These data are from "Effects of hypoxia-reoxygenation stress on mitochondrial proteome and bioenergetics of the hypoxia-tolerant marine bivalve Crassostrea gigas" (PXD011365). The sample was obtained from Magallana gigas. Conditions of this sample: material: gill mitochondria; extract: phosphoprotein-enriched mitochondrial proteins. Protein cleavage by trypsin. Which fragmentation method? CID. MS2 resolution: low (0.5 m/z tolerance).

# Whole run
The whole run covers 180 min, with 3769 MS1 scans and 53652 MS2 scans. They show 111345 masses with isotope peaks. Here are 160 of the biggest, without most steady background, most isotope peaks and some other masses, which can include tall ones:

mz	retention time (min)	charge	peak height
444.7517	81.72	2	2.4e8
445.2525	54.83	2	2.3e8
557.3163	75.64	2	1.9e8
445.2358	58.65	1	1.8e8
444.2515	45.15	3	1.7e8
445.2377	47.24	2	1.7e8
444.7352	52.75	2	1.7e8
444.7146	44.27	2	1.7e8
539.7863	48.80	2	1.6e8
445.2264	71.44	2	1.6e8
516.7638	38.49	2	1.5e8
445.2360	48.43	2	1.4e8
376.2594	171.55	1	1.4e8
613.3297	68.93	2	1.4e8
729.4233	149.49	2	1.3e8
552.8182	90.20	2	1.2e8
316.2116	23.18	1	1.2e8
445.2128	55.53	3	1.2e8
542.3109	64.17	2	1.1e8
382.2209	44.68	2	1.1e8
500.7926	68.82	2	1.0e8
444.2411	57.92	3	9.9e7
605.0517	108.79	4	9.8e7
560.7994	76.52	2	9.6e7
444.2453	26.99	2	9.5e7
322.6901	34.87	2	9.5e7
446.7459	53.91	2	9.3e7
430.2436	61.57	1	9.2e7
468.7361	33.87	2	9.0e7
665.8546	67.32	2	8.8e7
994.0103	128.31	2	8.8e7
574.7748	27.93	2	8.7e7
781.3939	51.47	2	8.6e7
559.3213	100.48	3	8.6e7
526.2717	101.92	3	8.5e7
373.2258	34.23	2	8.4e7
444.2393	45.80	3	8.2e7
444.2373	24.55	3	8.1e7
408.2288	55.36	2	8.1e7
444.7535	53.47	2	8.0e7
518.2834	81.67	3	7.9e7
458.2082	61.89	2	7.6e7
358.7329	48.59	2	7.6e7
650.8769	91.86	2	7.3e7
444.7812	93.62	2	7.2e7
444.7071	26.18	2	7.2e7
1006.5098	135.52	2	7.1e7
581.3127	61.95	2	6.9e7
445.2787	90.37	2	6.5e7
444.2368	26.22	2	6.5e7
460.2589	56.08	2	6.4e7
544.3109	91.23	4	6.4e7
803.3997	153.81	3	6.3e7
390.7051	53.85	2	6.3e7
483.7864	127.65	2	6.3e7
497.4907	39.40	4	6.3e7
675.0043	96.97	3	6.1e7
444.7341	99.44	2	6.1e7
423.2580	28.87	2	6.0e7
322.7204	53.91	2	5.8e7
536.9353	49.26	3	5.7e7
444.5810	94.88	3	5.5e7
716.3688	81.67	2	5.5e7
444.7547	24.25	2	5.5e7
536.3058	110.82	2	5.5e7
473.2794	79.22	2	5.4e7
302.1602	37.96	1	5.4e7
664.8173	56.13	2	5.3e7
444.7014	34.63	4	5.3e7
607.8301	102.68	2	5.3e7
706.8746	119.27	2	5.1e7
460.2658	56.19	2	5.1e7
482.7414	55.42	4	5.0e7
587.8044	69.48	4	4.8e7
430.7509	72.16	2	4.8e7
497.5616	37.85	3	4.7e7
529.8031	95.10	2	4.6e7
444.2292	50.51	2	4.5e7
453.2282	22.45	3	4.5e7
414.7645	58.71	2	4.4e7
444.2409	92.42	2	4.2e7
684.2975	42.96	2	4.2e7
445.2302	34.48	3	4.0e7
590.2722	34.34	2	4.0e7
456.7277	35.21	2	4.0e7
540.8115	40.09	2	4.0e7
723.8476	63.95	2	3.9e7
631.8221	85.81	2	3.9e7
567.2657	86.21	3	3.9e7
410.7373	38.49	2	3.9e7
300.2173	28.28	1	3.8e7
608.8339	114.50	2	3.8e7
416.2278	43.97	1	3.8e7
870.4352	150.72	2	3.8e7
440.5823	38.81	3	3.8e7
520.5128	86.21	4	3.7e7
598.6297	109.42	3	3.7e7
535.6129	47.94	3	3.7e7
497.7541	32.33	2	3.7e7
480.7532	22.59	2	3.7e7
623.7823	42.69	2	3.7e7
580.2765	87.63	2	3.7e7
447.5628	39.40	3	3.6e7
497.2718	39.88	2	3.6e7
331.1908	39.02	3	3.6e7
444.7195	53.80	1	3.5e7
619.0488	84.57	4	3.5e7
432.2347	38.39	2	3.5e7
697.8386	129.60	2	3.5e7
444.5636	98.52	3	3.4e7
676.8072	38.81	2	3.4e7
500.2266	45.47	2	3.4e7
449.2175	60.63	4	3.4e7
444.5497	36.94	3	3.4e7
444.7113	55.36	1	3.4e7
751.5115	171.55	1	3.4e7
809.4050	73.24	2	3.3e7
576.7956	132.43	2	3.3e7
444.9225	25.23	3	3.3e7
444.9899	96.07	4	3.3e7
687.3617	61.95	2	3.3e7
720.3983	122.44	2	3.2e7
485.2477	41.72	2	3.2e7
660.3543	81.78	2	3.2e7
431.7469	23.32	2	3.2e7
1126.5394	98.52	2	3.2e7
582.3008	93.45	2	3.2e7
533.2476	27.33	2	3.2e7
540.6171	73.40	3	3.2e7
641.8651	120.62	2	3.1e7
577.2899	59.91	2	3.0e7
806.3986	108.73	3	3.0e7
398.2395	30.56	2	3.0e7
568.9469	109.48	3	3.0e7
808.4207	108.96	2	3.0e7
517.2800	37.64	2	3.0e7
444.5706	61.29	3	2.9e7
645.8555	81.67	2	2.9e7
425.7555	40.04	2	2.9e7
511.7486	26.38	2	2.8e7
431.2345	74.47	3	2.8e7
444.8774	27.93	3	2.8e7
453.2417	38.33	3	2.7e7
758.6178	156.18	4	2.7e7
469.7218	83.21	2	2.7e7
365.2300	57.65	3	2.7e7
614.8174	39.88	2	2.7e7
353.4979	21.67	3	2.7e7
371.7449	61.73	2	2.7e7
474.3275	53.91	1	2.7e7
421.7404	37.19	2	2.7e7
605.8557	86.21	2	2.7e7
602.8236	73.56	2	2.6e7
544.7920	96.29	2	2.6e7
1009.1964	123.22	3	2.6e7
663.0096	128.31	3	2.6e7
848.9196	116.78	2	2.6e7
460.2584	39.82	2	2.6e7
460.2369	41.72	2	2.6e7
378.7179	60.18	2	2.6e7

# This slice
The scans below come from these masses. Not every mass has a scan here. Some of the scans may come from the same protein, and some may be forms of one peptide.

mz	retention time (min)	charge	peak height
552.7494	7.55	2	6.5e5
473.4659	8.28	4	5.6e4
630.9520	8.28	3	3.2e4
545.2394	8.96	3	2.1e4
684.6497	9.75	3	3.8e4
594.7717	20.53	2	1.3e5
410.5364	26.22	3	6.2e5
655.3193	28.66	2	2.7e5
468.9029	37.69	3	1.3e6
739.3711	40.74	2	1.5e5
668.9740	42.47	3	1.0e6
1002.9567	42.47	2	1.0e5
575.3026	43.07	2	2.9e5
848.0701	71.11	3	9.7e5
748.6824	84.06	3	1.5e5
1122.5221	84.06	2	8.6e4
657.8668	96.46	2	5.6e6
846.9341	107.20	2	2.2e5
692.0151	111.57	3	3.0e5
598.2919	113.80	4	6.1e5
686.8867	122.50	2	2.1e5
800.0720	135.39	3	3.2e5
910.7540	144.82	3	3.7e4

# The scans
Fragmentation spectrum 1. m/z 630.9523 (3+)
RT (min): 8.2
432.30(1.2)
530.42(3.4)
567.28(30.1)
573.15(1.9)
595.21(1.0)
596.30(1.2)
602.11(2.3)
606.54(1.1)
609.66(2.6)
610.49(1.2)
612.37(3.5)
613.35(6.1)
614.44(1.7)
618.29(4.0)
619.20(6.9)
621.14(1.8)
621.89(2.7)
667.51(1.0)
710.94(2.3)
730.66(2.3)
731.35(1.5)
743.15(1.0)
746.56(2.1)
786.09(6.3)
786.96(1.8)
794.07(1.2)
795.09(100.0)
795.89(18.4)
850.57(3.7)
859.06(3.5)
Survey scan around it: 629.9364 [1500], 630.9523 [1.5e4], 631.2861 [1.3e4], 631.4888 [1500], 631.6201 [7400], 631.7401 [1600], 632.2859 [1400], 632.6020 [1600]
Hits:
1) SSQPASDEQREEDREK [90%]
Peak labels: {"795.09": "y13^2", "567.28": "y14-18^3 or y14-17^3", "859.06": "y14^2", "602.11": "y15^3", "710.94": "y11^2", "746.56": "y12^2"}

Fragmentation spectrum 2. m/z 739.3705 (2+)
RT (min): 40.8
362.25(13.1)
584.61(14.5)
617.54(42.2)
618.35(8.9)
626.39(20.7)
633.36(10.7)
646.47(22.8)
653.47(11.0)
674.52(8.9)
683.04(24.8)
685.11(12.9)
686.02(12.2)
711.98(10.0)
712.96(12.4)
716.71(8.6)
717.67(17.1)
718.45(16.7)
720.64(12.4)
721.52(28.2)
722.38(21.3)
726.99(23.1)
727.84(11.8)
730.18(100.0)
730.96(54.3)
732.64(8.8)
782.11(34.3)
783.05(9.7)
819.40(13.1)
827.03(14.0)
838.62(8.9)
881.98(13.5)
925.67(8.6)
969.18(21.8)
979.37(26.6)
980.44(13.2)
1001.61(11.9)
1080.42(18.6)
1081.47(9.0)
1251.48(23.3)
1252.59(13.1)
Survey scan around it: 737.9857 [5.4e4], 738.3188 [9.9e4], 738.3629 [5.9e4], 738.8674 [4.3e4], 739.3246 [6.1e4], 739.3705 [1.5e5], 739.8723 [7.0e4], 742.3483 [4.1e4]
Hits:
1) ILGNTC[+57.0215]TQEVAGSK [99%]
Peak labels: {"730.18": "p-18^2", "979.37": "y9", "683.04": "y13^2", "1251.48": "y12", "626.39": "y12^2", "1080.42": "y10", "980.44": "y9 isotope", "362.25": "y4", "819.40": "y8", "1252.59": "y12 isotope", "1081.47": "y10 isotope"}

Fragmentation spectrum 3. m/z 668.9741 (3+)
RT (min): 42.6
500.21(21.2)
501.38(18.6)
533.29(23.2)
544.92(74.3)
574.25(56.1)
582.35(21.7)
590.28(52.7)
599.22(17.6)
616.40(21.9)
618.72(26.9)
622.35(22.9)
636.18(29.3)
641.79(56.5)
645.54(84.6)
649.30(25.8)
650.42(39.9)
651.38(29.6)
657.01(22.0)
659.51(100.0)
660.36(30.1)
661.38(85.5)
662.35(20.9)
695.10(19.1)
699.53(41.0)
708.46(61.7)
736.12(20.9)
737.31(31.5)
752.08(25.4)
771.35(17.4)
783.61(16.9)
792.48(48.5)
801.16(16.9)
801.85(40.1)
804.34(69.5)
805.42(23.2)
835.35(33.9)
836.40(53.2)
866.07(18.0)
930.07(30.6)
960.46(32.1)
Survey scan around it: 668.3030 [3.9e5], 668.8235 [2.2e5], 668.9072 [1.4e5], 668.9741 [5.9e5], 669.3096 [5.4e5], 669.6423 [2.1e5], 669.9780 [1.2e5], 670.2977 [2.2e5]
Hits:
1) RDEQTEEDGGNLASVEQK [90%]
Peak labels: {"661.38": "y6", "708.46": "b13^2", "590.28": "y5", "801.85": "b15^2", "930.07": "b17^2", "752.08": "b14^2", "616.40": "b11^2", "662.35": "y6 isotope", "866.07": "b16^2"}

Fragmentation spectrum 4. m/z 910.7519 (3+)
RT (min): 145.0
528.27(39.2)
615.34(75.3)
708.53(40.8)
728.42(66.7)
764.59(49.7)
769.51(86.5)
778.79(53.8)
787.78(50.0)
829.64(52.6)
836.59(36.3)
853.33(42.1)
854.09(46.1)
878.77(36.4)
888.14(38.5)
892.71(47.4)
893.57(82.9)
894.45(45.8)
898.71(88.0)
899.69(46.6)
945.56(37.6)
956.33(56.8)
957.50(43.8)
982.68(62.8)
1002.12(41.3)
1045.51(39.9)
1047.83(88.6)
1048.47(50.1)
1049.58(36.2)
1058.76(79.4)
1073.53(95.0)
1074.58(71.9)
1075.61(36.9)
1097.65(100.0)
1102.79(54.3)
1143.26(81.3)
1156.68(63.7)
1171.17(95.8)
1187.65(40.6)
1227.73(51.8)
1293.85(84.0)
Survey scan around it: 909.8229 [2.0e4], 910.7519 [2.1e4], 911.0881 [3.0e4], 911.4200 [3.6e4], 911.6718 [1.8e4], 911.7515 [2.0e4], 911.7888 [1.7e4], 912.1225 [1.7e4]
Hits:
1) EVGAGEKPEN[+0.9840]DDFNASLDILSSFM[+15.9949]K [45%]
2) EVGAGEKPENDDFN[+0.9840]ASLDILSSFM[+15.9949]K [35%]
The site of the modification is ambiguous.
Peak labels for the leading candidate: {"1058.76": "b20^2", "615.34": "y5", "728.42": "y6", "1156.68": "y10", "1227.73": "y11", "787.78": "b15^2", "1002.12": "b19^2", "1187.65": "y21^2", "528.27": "y4", "888.14": "b17^2", "945.56": "b18^2"}

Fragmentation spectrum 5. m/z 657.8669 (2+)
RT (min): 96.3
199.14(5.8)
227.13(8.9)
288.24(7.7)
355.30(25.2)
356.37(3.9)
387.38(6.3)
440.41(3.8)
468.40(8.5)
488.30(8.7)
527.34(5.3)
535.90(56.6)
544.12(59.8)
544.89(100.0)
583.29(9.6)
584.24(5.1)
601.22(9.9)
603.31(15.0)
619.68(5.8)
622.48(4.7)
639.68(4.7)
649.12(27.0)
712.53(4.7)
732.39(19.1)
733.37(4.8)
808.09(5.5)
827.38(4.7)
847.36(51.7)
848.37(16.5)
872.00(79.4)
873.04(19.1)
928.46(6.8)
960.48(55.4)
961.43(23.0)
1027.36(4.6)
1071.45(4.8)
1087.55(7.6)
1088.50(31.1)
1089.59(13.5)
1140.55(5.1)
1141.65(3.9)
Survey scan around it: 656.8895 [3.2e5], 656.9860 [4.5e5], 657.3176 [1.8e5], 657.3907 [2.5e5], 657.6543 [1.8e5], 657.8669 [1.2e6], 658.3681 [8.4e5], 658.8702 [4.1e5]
Hits:
1) ILQLDEDTVLR [99%]
Peak labels: {"544.89": "y9^2", "535.90": "y9-18^2", "960.48": "y8", "847.36": "y7", "1088.50": "y9", "649.12": "p-18^2", "355.30": "b3", "961.43": "y8 isotope", "732.39": "y6", "848.37": "y7 isotope", "603.31": "y5", "1089.59": "y9 isotope", "601.22": "y10^2", "583.29": "b5", "227.13": "b2", "488.30": "y4", "468.40": "b4", "288.24": "y2", "928.46": "b8", "387.38": "y3", "199.14": "a2", "1140.55": "b10", "733.37": "y6 isotope", "1071.45": "y9-17", "712.53": "b6", "827.38": "b7", "1141.65": "b10 isotope", "356.37": "b3 isotope", "440.41": "a4"}

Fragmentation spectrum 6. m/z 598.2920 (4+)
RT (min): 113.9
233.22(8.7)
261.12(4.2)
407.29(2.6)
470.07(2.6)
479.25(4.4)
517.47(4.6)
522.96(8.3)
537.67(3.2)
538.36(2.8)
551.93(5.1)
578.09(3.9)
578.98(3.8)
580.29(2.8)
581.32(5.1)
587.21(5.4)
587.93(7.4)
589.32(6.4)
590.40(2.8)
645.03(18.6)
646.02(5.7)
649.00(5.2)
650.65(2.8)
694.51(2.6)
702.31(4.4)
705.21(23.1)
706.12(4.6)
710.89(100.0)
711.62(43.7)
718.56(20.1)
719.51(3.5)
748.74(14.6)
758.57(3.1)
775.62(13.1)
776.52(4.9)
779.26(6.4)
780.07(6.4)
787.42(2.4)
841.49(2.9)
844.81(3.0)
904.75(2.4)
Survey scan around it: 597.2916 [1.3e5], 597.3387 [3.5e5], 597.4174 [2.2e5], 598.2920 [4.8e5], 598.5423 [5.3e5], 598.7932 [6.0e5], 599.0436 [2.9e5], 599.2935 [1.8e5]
Hits:
1) FIWHAWNFDEPISKEDVEK [99%]
Peak labels: {"710.89": "y17^3", "718.56": "y12^2", "645.03": "y11^2", "748.74": "y18^3 or b18^3", "775.62": "y13^2", "233.22": "a2", "522.96": "y9^2", "587.21": "y10^2", "261.12": "b2", "841.49": "b6"}

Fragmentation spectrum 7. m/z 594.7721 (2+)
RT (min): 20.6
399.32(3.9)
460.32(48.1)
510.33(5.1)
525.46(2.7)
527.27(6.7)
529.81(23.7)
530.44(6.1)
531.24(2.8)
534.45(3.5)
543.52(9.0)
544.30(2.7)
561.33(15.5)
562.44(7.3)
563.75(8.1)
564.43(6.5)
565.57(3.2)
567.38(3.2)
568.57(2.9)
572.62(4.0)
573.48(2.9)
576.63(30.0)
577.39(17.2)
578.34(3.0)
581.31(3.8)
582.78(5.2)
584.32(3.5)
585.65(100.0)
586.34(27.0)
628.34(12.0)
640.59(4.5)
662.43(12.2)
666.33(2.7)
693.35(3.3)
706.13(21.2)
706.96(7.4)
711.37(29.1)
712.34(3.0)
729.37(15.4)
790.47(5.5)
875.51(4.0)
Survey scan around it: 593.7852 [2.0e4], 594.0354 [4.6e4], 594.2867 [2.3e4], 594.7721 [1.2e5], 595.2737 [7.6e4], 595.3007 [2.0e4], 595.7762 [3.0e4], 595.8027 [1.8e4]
Hits:
1) [-17.0265]-QSAEQTTPESK [90%]
Peak labels: {"585.65": "p-18^2", "460.32": "y4", "711.37": "b7-18", "561.33": "y5", "729.37": "b7", "662.43": "y6", "628.34": "b6", "562.44": "y5 isotope", "527.27": "b5", "790.47": "y7", "510.33": "b5-17", "399.32": "b4"}

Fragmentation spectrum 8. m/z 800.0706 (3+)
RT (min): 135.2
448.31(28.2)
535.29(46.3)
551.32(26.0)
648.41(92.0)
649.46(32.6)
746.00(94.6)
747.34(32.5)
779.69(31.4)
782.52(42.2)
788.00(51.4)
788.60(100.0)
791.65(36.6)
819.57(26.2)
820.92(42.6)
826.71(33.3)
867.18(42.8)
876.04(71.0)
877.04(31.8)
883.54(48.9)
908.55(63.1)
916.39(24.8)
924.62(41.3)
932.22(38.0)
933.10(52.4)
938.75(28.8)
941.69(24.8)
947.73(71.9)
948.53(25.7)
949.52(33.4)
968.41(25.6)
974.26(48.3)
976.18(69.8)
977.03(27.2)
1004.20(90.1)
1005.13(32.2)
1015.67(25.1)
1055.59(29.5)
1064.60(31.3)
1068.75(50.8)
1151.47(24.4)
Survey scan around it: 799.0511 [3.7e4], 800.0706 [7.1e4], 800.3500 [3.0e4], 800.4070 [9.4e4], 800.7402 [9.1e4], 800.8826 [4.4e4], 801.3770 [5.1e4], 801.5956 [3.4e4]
Hits:
1) DFEIQKFPLESDDSVLSSTLK [99%]
Peak labels: {"746.00": "y14^2", "648.41": "y6", "1004.20": "y18^2", "947.73": "y17^2", "876.04": "b15^2", "976.18": "b17^2", "908.55": "b7", "1068.75": "y19^2", "883.54": "y16^2", "535.29": "y5", "949.52": "y9", "826.71": "b14^2", "649.46": "y6 isotope", "747.34": "y7", "1064.60": "y10", "938.75": "y17-18^2", "448.31": "y4", "819.57": "y15^2", "1151.47": "y11"}

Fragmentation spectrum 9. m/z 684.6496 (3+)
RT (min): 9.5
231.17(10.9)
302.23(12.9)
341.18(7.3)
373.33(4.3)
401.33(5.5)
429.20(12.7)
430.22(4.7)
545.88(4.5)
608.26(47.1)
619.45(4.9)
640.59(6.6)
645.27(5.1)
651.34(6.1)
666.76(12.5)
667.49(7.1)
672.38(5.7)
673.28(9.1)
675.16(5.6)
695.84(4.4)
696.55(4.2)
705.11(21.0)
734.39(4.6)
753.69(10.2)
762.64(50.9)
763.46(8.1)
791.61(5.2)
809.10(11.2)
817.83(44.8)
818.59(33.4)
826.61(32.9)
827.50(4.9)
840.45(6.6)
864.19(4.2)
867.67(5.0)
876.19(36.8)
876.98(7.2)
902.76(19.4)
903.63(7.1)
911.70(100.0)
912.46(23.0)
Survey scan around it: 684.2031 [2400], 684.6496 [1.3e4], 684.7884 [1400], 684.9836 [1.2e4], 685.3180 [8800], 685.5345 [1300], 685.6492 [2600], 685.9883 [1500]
Hits:
1) TEAVQN[+0.9840]ENKTSDDKSQEK [45%]
2) TEAVQNEN[+0.9840]KTSDDKSQEK [35%]
The site of the modification is ambiguous.
Peak labels for the leading candidate: {"911.70": "y16^2", "762.64": "y13^2", "608.26": "y16^3", "876.19": "y15^2", "826.61": "y14^2", "705.11": "y12^2", "902.76": "y16-18^2 or y16-17^2", "302.23": "b3", "231.17": "b2", "753.69": "y13-18^2 or y13-17^2", "640.59": "y11^2", "401.33": "b4", "619.45": "y5", "734.39": "y6", "695.84": "y12-18^2"}

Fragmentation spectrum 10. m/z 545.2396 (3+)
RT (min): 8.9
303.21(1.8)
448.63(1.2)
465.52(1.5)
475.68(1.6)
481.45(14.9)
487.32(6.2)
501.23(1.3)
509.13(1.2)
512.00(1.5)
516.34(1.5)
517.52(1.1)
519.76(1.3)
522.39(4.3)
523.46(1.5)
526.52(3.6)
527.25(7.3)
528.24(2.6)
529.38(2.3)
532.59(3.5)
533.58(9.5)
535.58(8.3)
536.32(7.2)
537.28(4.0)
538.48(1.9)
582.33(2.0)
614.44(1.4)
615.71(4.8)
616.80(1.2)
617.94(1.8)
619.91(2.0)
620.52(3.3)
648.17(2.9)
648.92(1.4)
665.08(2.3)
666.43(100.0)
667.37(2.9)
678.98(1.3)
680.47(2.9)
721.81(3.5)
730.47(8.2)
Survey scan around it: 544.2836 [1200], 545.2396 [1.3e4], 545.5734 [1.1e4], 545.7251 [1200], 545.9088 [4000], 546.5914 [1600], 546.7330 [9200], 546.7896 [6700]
Hits:
1) SSQPASDEQREEDR [90%]
Peak labels: {"666.43": "y11^2", "481.45": "y7^2", "535.58": "b10-17^2", "730.47": "b13^2 or y12^2", "582.33": "y9^2"}

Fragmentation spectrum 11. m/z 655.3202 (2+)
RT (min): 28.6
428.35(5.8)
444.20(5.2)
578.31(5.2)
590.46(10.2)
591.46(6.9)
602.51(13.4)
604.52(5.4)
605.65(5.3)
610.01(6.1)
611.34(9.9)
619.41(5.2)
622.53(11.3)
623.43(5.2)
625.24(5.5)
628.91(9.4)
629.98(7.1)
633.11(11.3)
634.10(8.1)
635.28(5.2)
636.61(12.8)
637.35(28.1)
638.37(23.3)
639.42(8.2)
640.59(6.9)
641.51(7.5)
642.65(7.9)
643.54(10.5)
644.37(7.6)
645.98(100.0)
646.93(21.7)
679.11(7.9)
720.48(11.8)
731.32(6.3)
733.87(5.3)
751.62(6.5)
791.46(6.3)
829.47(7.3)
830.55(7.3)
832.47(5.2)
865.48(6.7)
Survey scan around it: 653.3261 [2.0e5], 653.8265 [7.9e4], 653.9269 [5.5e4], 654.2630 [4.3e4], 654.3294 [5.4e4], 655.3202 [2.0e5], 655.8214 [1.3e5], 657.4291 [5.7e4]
Hits: no peptide assigned

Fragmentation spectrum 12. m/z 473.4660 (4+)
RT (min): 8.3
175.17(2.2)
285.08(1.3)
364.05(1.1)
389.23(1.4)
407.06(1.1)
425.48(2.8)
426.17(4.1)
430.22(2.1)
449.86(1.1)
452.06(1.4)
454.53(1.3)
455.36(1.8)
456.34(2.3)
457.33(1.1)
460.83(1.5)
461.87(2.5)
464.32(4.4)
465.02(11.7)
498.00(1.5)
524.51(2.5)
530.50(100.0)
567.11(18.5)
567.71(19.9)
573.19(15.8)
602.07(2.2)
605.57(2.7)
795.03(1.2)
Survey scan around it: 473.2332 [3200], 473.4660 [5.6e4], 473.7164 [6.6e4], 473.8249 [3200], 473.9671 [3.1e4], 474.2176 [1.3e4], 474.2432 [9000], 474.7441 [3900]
Hits:
1) SSQPASDEQREEDREK [90%]
Peak labels: {"530.50": "y13^3", "567.11": "y14-18^3", "573.19": "y14^3", "175.17": "b2", "602.07": "y15^3"}

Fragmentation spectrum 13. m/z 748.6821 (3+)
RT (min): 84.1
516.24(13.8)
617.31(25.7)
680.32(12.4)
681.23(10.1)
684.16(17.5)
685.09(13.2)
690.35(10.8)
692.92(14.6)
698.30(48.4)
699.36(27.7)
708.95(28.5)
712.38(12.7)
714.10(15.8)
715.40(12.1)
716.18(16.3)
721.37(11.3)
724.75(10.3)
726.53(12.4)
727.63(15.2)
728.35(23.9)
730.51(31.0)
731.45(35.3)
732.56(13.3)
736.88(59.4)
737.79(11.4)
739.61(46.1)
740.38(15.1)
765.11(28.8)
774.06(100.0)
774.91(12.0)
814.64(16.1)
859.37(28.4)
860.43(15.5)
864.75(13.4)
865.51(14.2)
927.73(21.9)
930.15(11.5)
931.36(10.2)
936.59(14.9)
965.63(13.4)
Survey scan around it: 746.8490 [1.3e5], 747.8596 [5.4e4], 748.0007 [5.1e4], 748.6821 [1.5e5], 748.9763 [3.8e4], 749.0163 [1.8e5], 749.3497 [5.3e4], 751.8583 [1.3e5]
Hits:
1) EENPDLPETC[+57.0215]TVLETPQGSK [90%]
Peak labels: {"774.06": "y14^2", "698.30": "b6", "859.37": "y8", "699.36": "b6 isotope", "617.31": "y6", "728.35": "y7-18", "814.64": "b14^2", "860.43": "y8 isotope", "936.59": "y17^2", "516.24": "y5", "680.32": "b6-18"}

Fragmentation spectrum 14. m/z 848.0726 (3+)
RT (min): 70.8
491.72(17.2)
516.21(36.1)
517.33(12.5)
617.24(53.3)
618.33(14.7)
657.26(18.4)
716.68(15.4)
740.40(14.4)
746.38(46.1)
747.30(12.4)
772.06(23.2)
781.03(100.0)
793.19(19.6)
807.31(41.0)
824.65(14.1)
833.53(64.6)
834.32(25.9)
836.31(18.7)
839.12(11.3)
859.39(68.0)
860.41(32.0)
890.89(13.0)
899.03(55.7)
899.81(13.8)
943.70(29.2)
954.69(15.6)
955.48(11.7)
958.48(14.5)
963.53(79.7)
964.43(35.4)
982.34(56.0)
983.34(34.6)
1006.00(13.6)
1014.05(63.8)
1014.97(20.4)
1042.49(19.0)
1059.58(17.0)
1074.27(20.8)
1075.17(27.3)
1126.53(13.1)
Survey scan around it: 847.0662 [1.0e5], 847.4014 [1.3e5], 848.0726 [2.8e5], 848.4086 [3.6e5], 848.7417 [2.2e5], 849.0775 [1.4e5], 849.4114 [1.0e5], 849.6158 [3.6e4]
Hits:
1) QREENPDLPETC[+71.0371]TVLETPQGSK [35%]
Peak labels: {"781.03": "y14^2", "963.53": "b16^2", "859.39": "y8", "833.53": "b14-18^2", "1014.05": "b17^2", "982.34": "b8", "899.03": "b15^2", "617.24": "y6", "746.38": "y7", "516.21": "y5", "983.34": "b8 isotope", "860.41": "y8 isotope", "943.70": "y17^2", "793.19": "b13^2", "1042.49": "y10-17", "657.26": "b5", "491.72": "b8^2", "1059.58": "y10", "618.33": "y6 isotope", "958.48": "y9", "1126.53": "b19^2", "517.33": "y5 isotope", "747.30": "y7 isotope"}

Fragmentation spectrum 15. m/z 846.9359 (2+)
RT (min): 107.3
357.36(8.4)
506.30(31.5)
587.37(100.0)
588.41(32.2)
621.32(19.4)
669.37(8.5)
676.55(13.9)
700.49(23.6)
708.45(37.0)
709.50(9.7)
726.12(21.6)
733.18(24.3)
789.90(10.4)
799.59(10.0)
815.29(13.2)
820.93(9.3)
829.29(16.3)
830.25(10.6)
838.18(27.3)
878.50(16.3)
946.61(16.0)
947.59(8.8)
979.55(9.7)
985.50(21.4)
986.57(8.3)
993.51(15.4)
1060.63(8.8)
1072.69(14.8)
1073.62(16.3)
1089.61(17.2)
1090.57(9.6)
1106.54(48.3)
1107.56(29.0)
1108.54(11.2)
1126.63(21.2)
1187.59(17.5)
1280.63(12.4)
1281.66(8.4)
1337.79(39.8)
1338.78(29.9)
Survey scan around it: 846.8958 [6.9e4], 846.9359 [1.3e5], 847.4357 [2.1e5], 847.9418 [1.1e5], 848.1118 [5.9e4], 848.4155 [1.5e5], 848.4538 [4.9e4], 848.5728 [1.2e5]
Hits:
1) YNIDQIM[+15.9949]VIPEVSR [90%]
Peak labels: {"587.37": "y5", "1106.54": "b9", "708.45": "y12^2", "588.41": "y5 isotope", "506.30": "b4", "1107.56": "b9 isotope", "838.18": "p-18^2", "700.49": "y6", "1187.59": "y10", "1089.61": "b9-17", "946.61": "y8", "993.51": "b8", "799.59": "y7", "1090.57": "b9-17 isotope", "947.59": "y8 isotope"}

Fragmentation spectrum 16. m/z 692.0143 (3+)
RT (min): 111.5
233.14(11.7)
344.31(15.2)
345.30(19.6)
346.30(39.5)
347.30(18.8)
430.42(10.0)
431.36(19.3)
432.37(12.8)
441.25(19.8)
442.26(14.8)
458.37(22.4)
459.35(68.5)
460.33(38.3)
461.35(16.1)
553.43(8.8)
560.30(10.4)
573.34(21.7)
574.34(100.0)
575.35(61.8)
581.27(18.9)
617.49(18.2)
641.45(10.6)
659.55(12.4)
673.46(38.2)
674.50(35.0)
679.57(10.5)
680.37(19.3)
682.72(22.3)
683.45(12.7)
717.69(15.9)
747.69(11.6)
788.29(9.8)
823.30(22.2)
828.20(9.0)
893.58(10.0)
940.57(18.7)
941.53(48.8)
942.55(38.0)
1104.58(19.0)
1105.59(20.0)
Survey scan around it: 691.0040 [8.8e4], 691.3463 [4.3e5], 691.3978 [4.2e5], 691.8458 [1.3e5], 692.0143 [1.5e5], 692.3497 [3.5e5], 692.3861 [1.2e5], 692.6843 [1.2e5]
Hits:
1) VIQATQPDIVSVELC[+57.0215]MDR [90%]
Peak labels: {"941.53": "b17-18^2", "823.30": "y6", "581.27": "y4", "617.49": "b12-18^2", "717.69": "y12^2", "747.69": "b14^2", "641.45": "b6"}

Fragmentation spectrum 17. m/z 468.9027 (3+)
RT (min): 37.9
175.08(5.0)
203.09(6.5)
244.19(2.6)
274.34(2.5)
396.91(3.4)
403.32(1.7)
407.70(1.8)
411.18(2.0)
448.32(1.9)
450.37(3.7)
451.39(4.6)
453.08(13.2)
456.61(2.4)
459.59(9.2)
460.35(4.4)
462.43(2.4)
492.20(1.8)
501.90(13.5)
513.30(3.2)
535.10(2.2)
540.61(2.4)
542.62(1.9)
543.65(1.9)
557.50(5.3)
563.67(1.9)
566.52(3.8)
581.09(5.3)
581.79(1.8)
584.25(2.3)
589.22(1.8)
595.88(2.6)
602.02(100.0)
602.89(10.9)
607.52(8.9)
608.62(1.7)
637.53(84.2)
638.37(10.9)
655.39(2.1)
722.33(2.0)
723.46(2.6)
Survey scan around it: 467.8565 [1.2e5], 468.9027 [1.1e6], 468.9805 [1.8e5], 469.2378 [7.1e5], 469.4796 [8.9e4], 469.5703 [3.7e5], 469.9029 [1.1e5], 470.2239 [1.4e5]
Hits:
1) MAAEPIHAPNEPK [99%]
Peak labels: {"602.02": "y11^2", "637.53": "y12^2", "501.90": "y9^2", "453.08": "y8^2", "459.59": "b9^2", "203.09": "b2", "175.08": "a2", "396.91": "y7^2", "244.19": "y2", "274.34": "b3", "584.25": "y5", "655.39": "y6"}

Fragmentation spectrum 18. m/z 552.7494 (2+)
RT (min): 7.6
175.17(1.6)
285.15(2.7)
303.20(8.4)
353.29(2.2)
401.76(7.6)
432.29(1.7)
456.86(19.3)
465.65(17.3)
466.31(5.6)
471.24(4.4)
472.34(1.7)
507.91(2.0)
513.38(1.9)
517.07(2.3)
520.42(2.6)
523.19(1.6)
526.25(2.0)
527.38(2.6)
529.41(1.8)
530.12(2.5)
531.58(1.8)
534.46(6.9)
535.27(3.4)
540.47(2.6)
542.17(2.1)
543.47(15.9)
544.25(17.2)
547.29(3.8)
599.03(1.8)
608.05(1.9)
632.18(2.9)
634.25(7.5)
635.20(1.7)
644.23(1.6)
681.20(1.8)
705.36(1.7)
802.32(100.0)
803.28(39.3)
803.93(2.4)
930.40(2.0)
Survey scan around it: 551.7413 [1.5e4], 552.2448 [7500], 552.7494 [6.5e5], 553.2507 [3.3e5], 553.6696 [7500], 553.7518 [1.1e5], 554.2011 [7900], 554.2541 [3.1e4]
Against scan 1, the neutral mass is about 786.35 Da lighter. Shifted by that mass, divided by the ion's charge: scan 1's y12^2 to 353.29 (y6^2 here), y13^2 to 401.76 (y7^2 here), y14^2 to 465.65 (y8^2 here).
Hits:
1) SSQPASDEQR [99%]
Peak labels: {"802.32": "y7 or b8", "456.86": "y8-18^2", "465.65": "y8^2", "543.47": "p-18^2", "303.20": "y2 or b3", "401.76": "y7^2", "634.25": "y5", "471.24": "b5", "547.29": "y4", "353.29": "y6^2", "472.34": "b5 isotope", "635.20": "y5 isotope"}

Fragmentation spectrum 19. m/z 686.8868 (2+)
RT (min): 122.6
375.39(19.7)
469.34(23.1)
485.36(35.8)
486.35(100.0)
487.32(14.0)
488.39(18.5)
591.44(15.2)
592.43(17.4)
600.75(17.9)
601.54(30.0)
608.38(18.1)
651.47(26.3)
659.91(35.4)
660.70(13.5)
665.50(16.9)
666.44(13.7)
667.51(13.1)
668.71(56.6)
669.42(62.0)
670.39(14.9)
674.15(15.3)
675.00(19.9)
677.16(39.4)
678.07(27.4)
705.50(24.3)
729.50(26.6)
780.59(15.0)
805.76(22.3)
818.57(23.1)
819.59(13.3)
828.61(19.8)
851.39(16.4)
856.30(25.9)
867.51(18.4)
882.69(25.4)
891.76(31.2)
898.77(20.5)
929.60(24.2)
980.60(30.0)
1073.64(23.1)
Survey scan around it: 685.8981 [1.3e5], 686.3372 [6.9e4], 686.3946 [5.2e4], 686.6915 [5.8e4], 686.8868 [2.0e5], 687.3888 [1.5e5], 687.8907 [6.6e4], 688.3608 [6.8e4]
Hits:
1) EGLGSTVQLLLDK [99%]
Peak labels: {"601.54": "y5", "980.60": "b10-18", "729.50": "y6", "929.60": "y8", "1073.64": "y10", "828.61": "y7", "375.39": "y3", "488.39": "y4", "867.51": "b9-18"}

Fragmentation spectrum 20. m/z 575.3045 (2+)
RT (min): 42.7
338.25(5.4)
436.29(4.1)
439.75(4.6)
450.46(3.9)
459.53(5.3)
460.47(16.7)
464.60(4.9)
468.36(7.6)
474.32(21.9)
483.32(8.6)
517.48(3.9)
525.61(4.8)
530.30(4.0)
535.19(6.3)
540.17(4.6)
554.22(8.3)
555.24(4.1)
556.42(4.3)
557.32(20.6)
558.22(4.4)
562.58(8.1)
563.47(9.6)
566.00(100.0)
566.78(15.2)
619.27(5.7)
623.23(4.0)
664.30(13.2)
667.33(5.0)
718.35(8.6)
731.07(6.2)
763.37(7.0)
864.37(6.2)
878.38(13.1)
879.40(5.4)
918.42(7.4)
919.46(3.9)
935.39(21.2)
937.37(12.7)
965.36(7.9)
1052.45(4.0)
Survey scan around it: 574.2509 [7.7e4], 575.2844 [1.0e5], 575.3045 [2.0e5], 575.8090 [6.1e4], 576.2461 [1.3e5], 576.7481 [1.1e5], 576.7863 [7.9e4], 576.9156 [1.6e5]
Hits:
1) LTATVEVSDSK [99%]
Peak labels: {"566.00": "p-18^2", "935.39": "y9", "664.30": "y6", "918.42": "y9-17", "763.37": "y7", "535.19": "y5", "864.37": "y8", "436.29": "y4", "919.46": "y9-17 isotope"}

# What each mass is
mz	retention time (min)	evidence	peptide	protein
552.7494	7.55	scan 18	SSQPASDEQR	Uncharacterized protein (K1RWS4)
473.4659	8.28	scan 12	SSQPASDEQREEDREK	Uncharacterized protein (K1RWS4)
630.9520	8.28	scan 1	SSQPASDEQREEDREK	Uncharacterized protein (K1RWS4)
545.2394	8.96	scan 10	SSQPASDEQREEDR	Uncharacterized protein (K1RWS4)
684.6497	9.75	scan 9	TEAVQN[+0.9840]ENKTSDDKSQEK (only a guess)	Uncharacterized protein (K1RWS4), if the peptide is right
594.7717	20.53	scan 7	[-17.0265]-QSAEQTTPESK	Uncharacterized protein (K1RWS4)
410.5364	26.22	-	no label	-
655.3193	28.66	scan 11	no label	-
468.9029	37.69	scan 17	MAAEPIHAPNEPK	TraB domain-containing protein (A0A8W8M6V3)
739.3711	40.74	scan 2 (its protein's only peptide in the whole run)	ILGNTC[+57.0215]TQEVAGSK	Heat shock 70 kDa protein 14 (A0A8W8LSA9) (rests on one peptide)
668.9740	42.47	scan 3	RDEQTEEDGGNLASVEQK	TraB domain-containing protein (A0A8W8M6V3)
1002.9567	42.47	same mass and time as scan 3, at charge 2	RDEQTEEDGGNLASVEQK	TraB domain-containing protein (A0A8W8M6V3)
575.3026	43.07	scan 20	LTATVEVSDSK	Uncharacterized protein (K1RWS4)
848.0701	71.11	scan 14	QREENPDLPETC[+71.0371]TVLETPQGSK (only a guess)	TraB domain-containing protein (A0A8W8M6V3), if the peptide is right
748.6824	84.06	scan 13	EENPDLPETC[+57.0215]TVLETPQGSK	TraB domain-containing protein (A0A8W8M6V3)
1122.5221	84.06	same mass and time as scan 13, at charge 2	EENPDLPETC[+57.0215]TVLETPQGSK	TraB domain-containing protein (A0A8W8M6V3)
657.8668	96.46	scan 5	ILQLDEDTVLR	TraB domain-containing protein (A0A8W8M6V3)
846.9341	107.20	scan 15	YNIDQIM[+15.9949]VIPEVSR	TraB domain-containing protein (A0A8W8M6V3)
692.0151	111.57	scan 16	VIQATQPDIVSVELC[+57.0215]MDR	TraB domain-containing protein (A0A8W8M6V3)
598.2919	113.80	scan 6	FIWHAWNFDEPISKEDVEK	TraB domain-containing protein (A0A8W8M6V3)
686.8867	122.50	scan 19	EGLGSTVQLLLDK	Ankyrin-1 (K1PQ35)
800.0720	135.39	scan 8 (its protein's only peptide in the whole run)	DFEIQKFPLESDDSVLSSTLK	DCC-interacting protein 13-alpha (A0A8W8M171) (rests on one peptide)
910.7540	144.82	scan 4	EVGAGEKPEN[+0.9840]DDFNASLDILSSFM[+15.9949]K (only a guess)	Uncharacterized protein (K1RWS4), if the peptide is right

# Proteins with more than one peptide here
- Scans 1, 7, 10, 12, 18 and 20: 5 peptides of Uncharacterized protein (CGI_10018996, K1RWS4, Magallana gigas). These scans cover residues 212-222, 242-252 and 393-408 of its 474 residues. Scans 4 and 9 may belong here too.
- Scans 3, 5, 6, 13, 15, 16 and 17: 7 peptides of TraB domain-containing protein (A0A8W8M6V3, Magallana gigas). These scans cover residues 45-62, 107-126, 146-163, 166-176, 264-282, 321-333 and 361-374 of its 407 residues. Scan 14 may belong here too.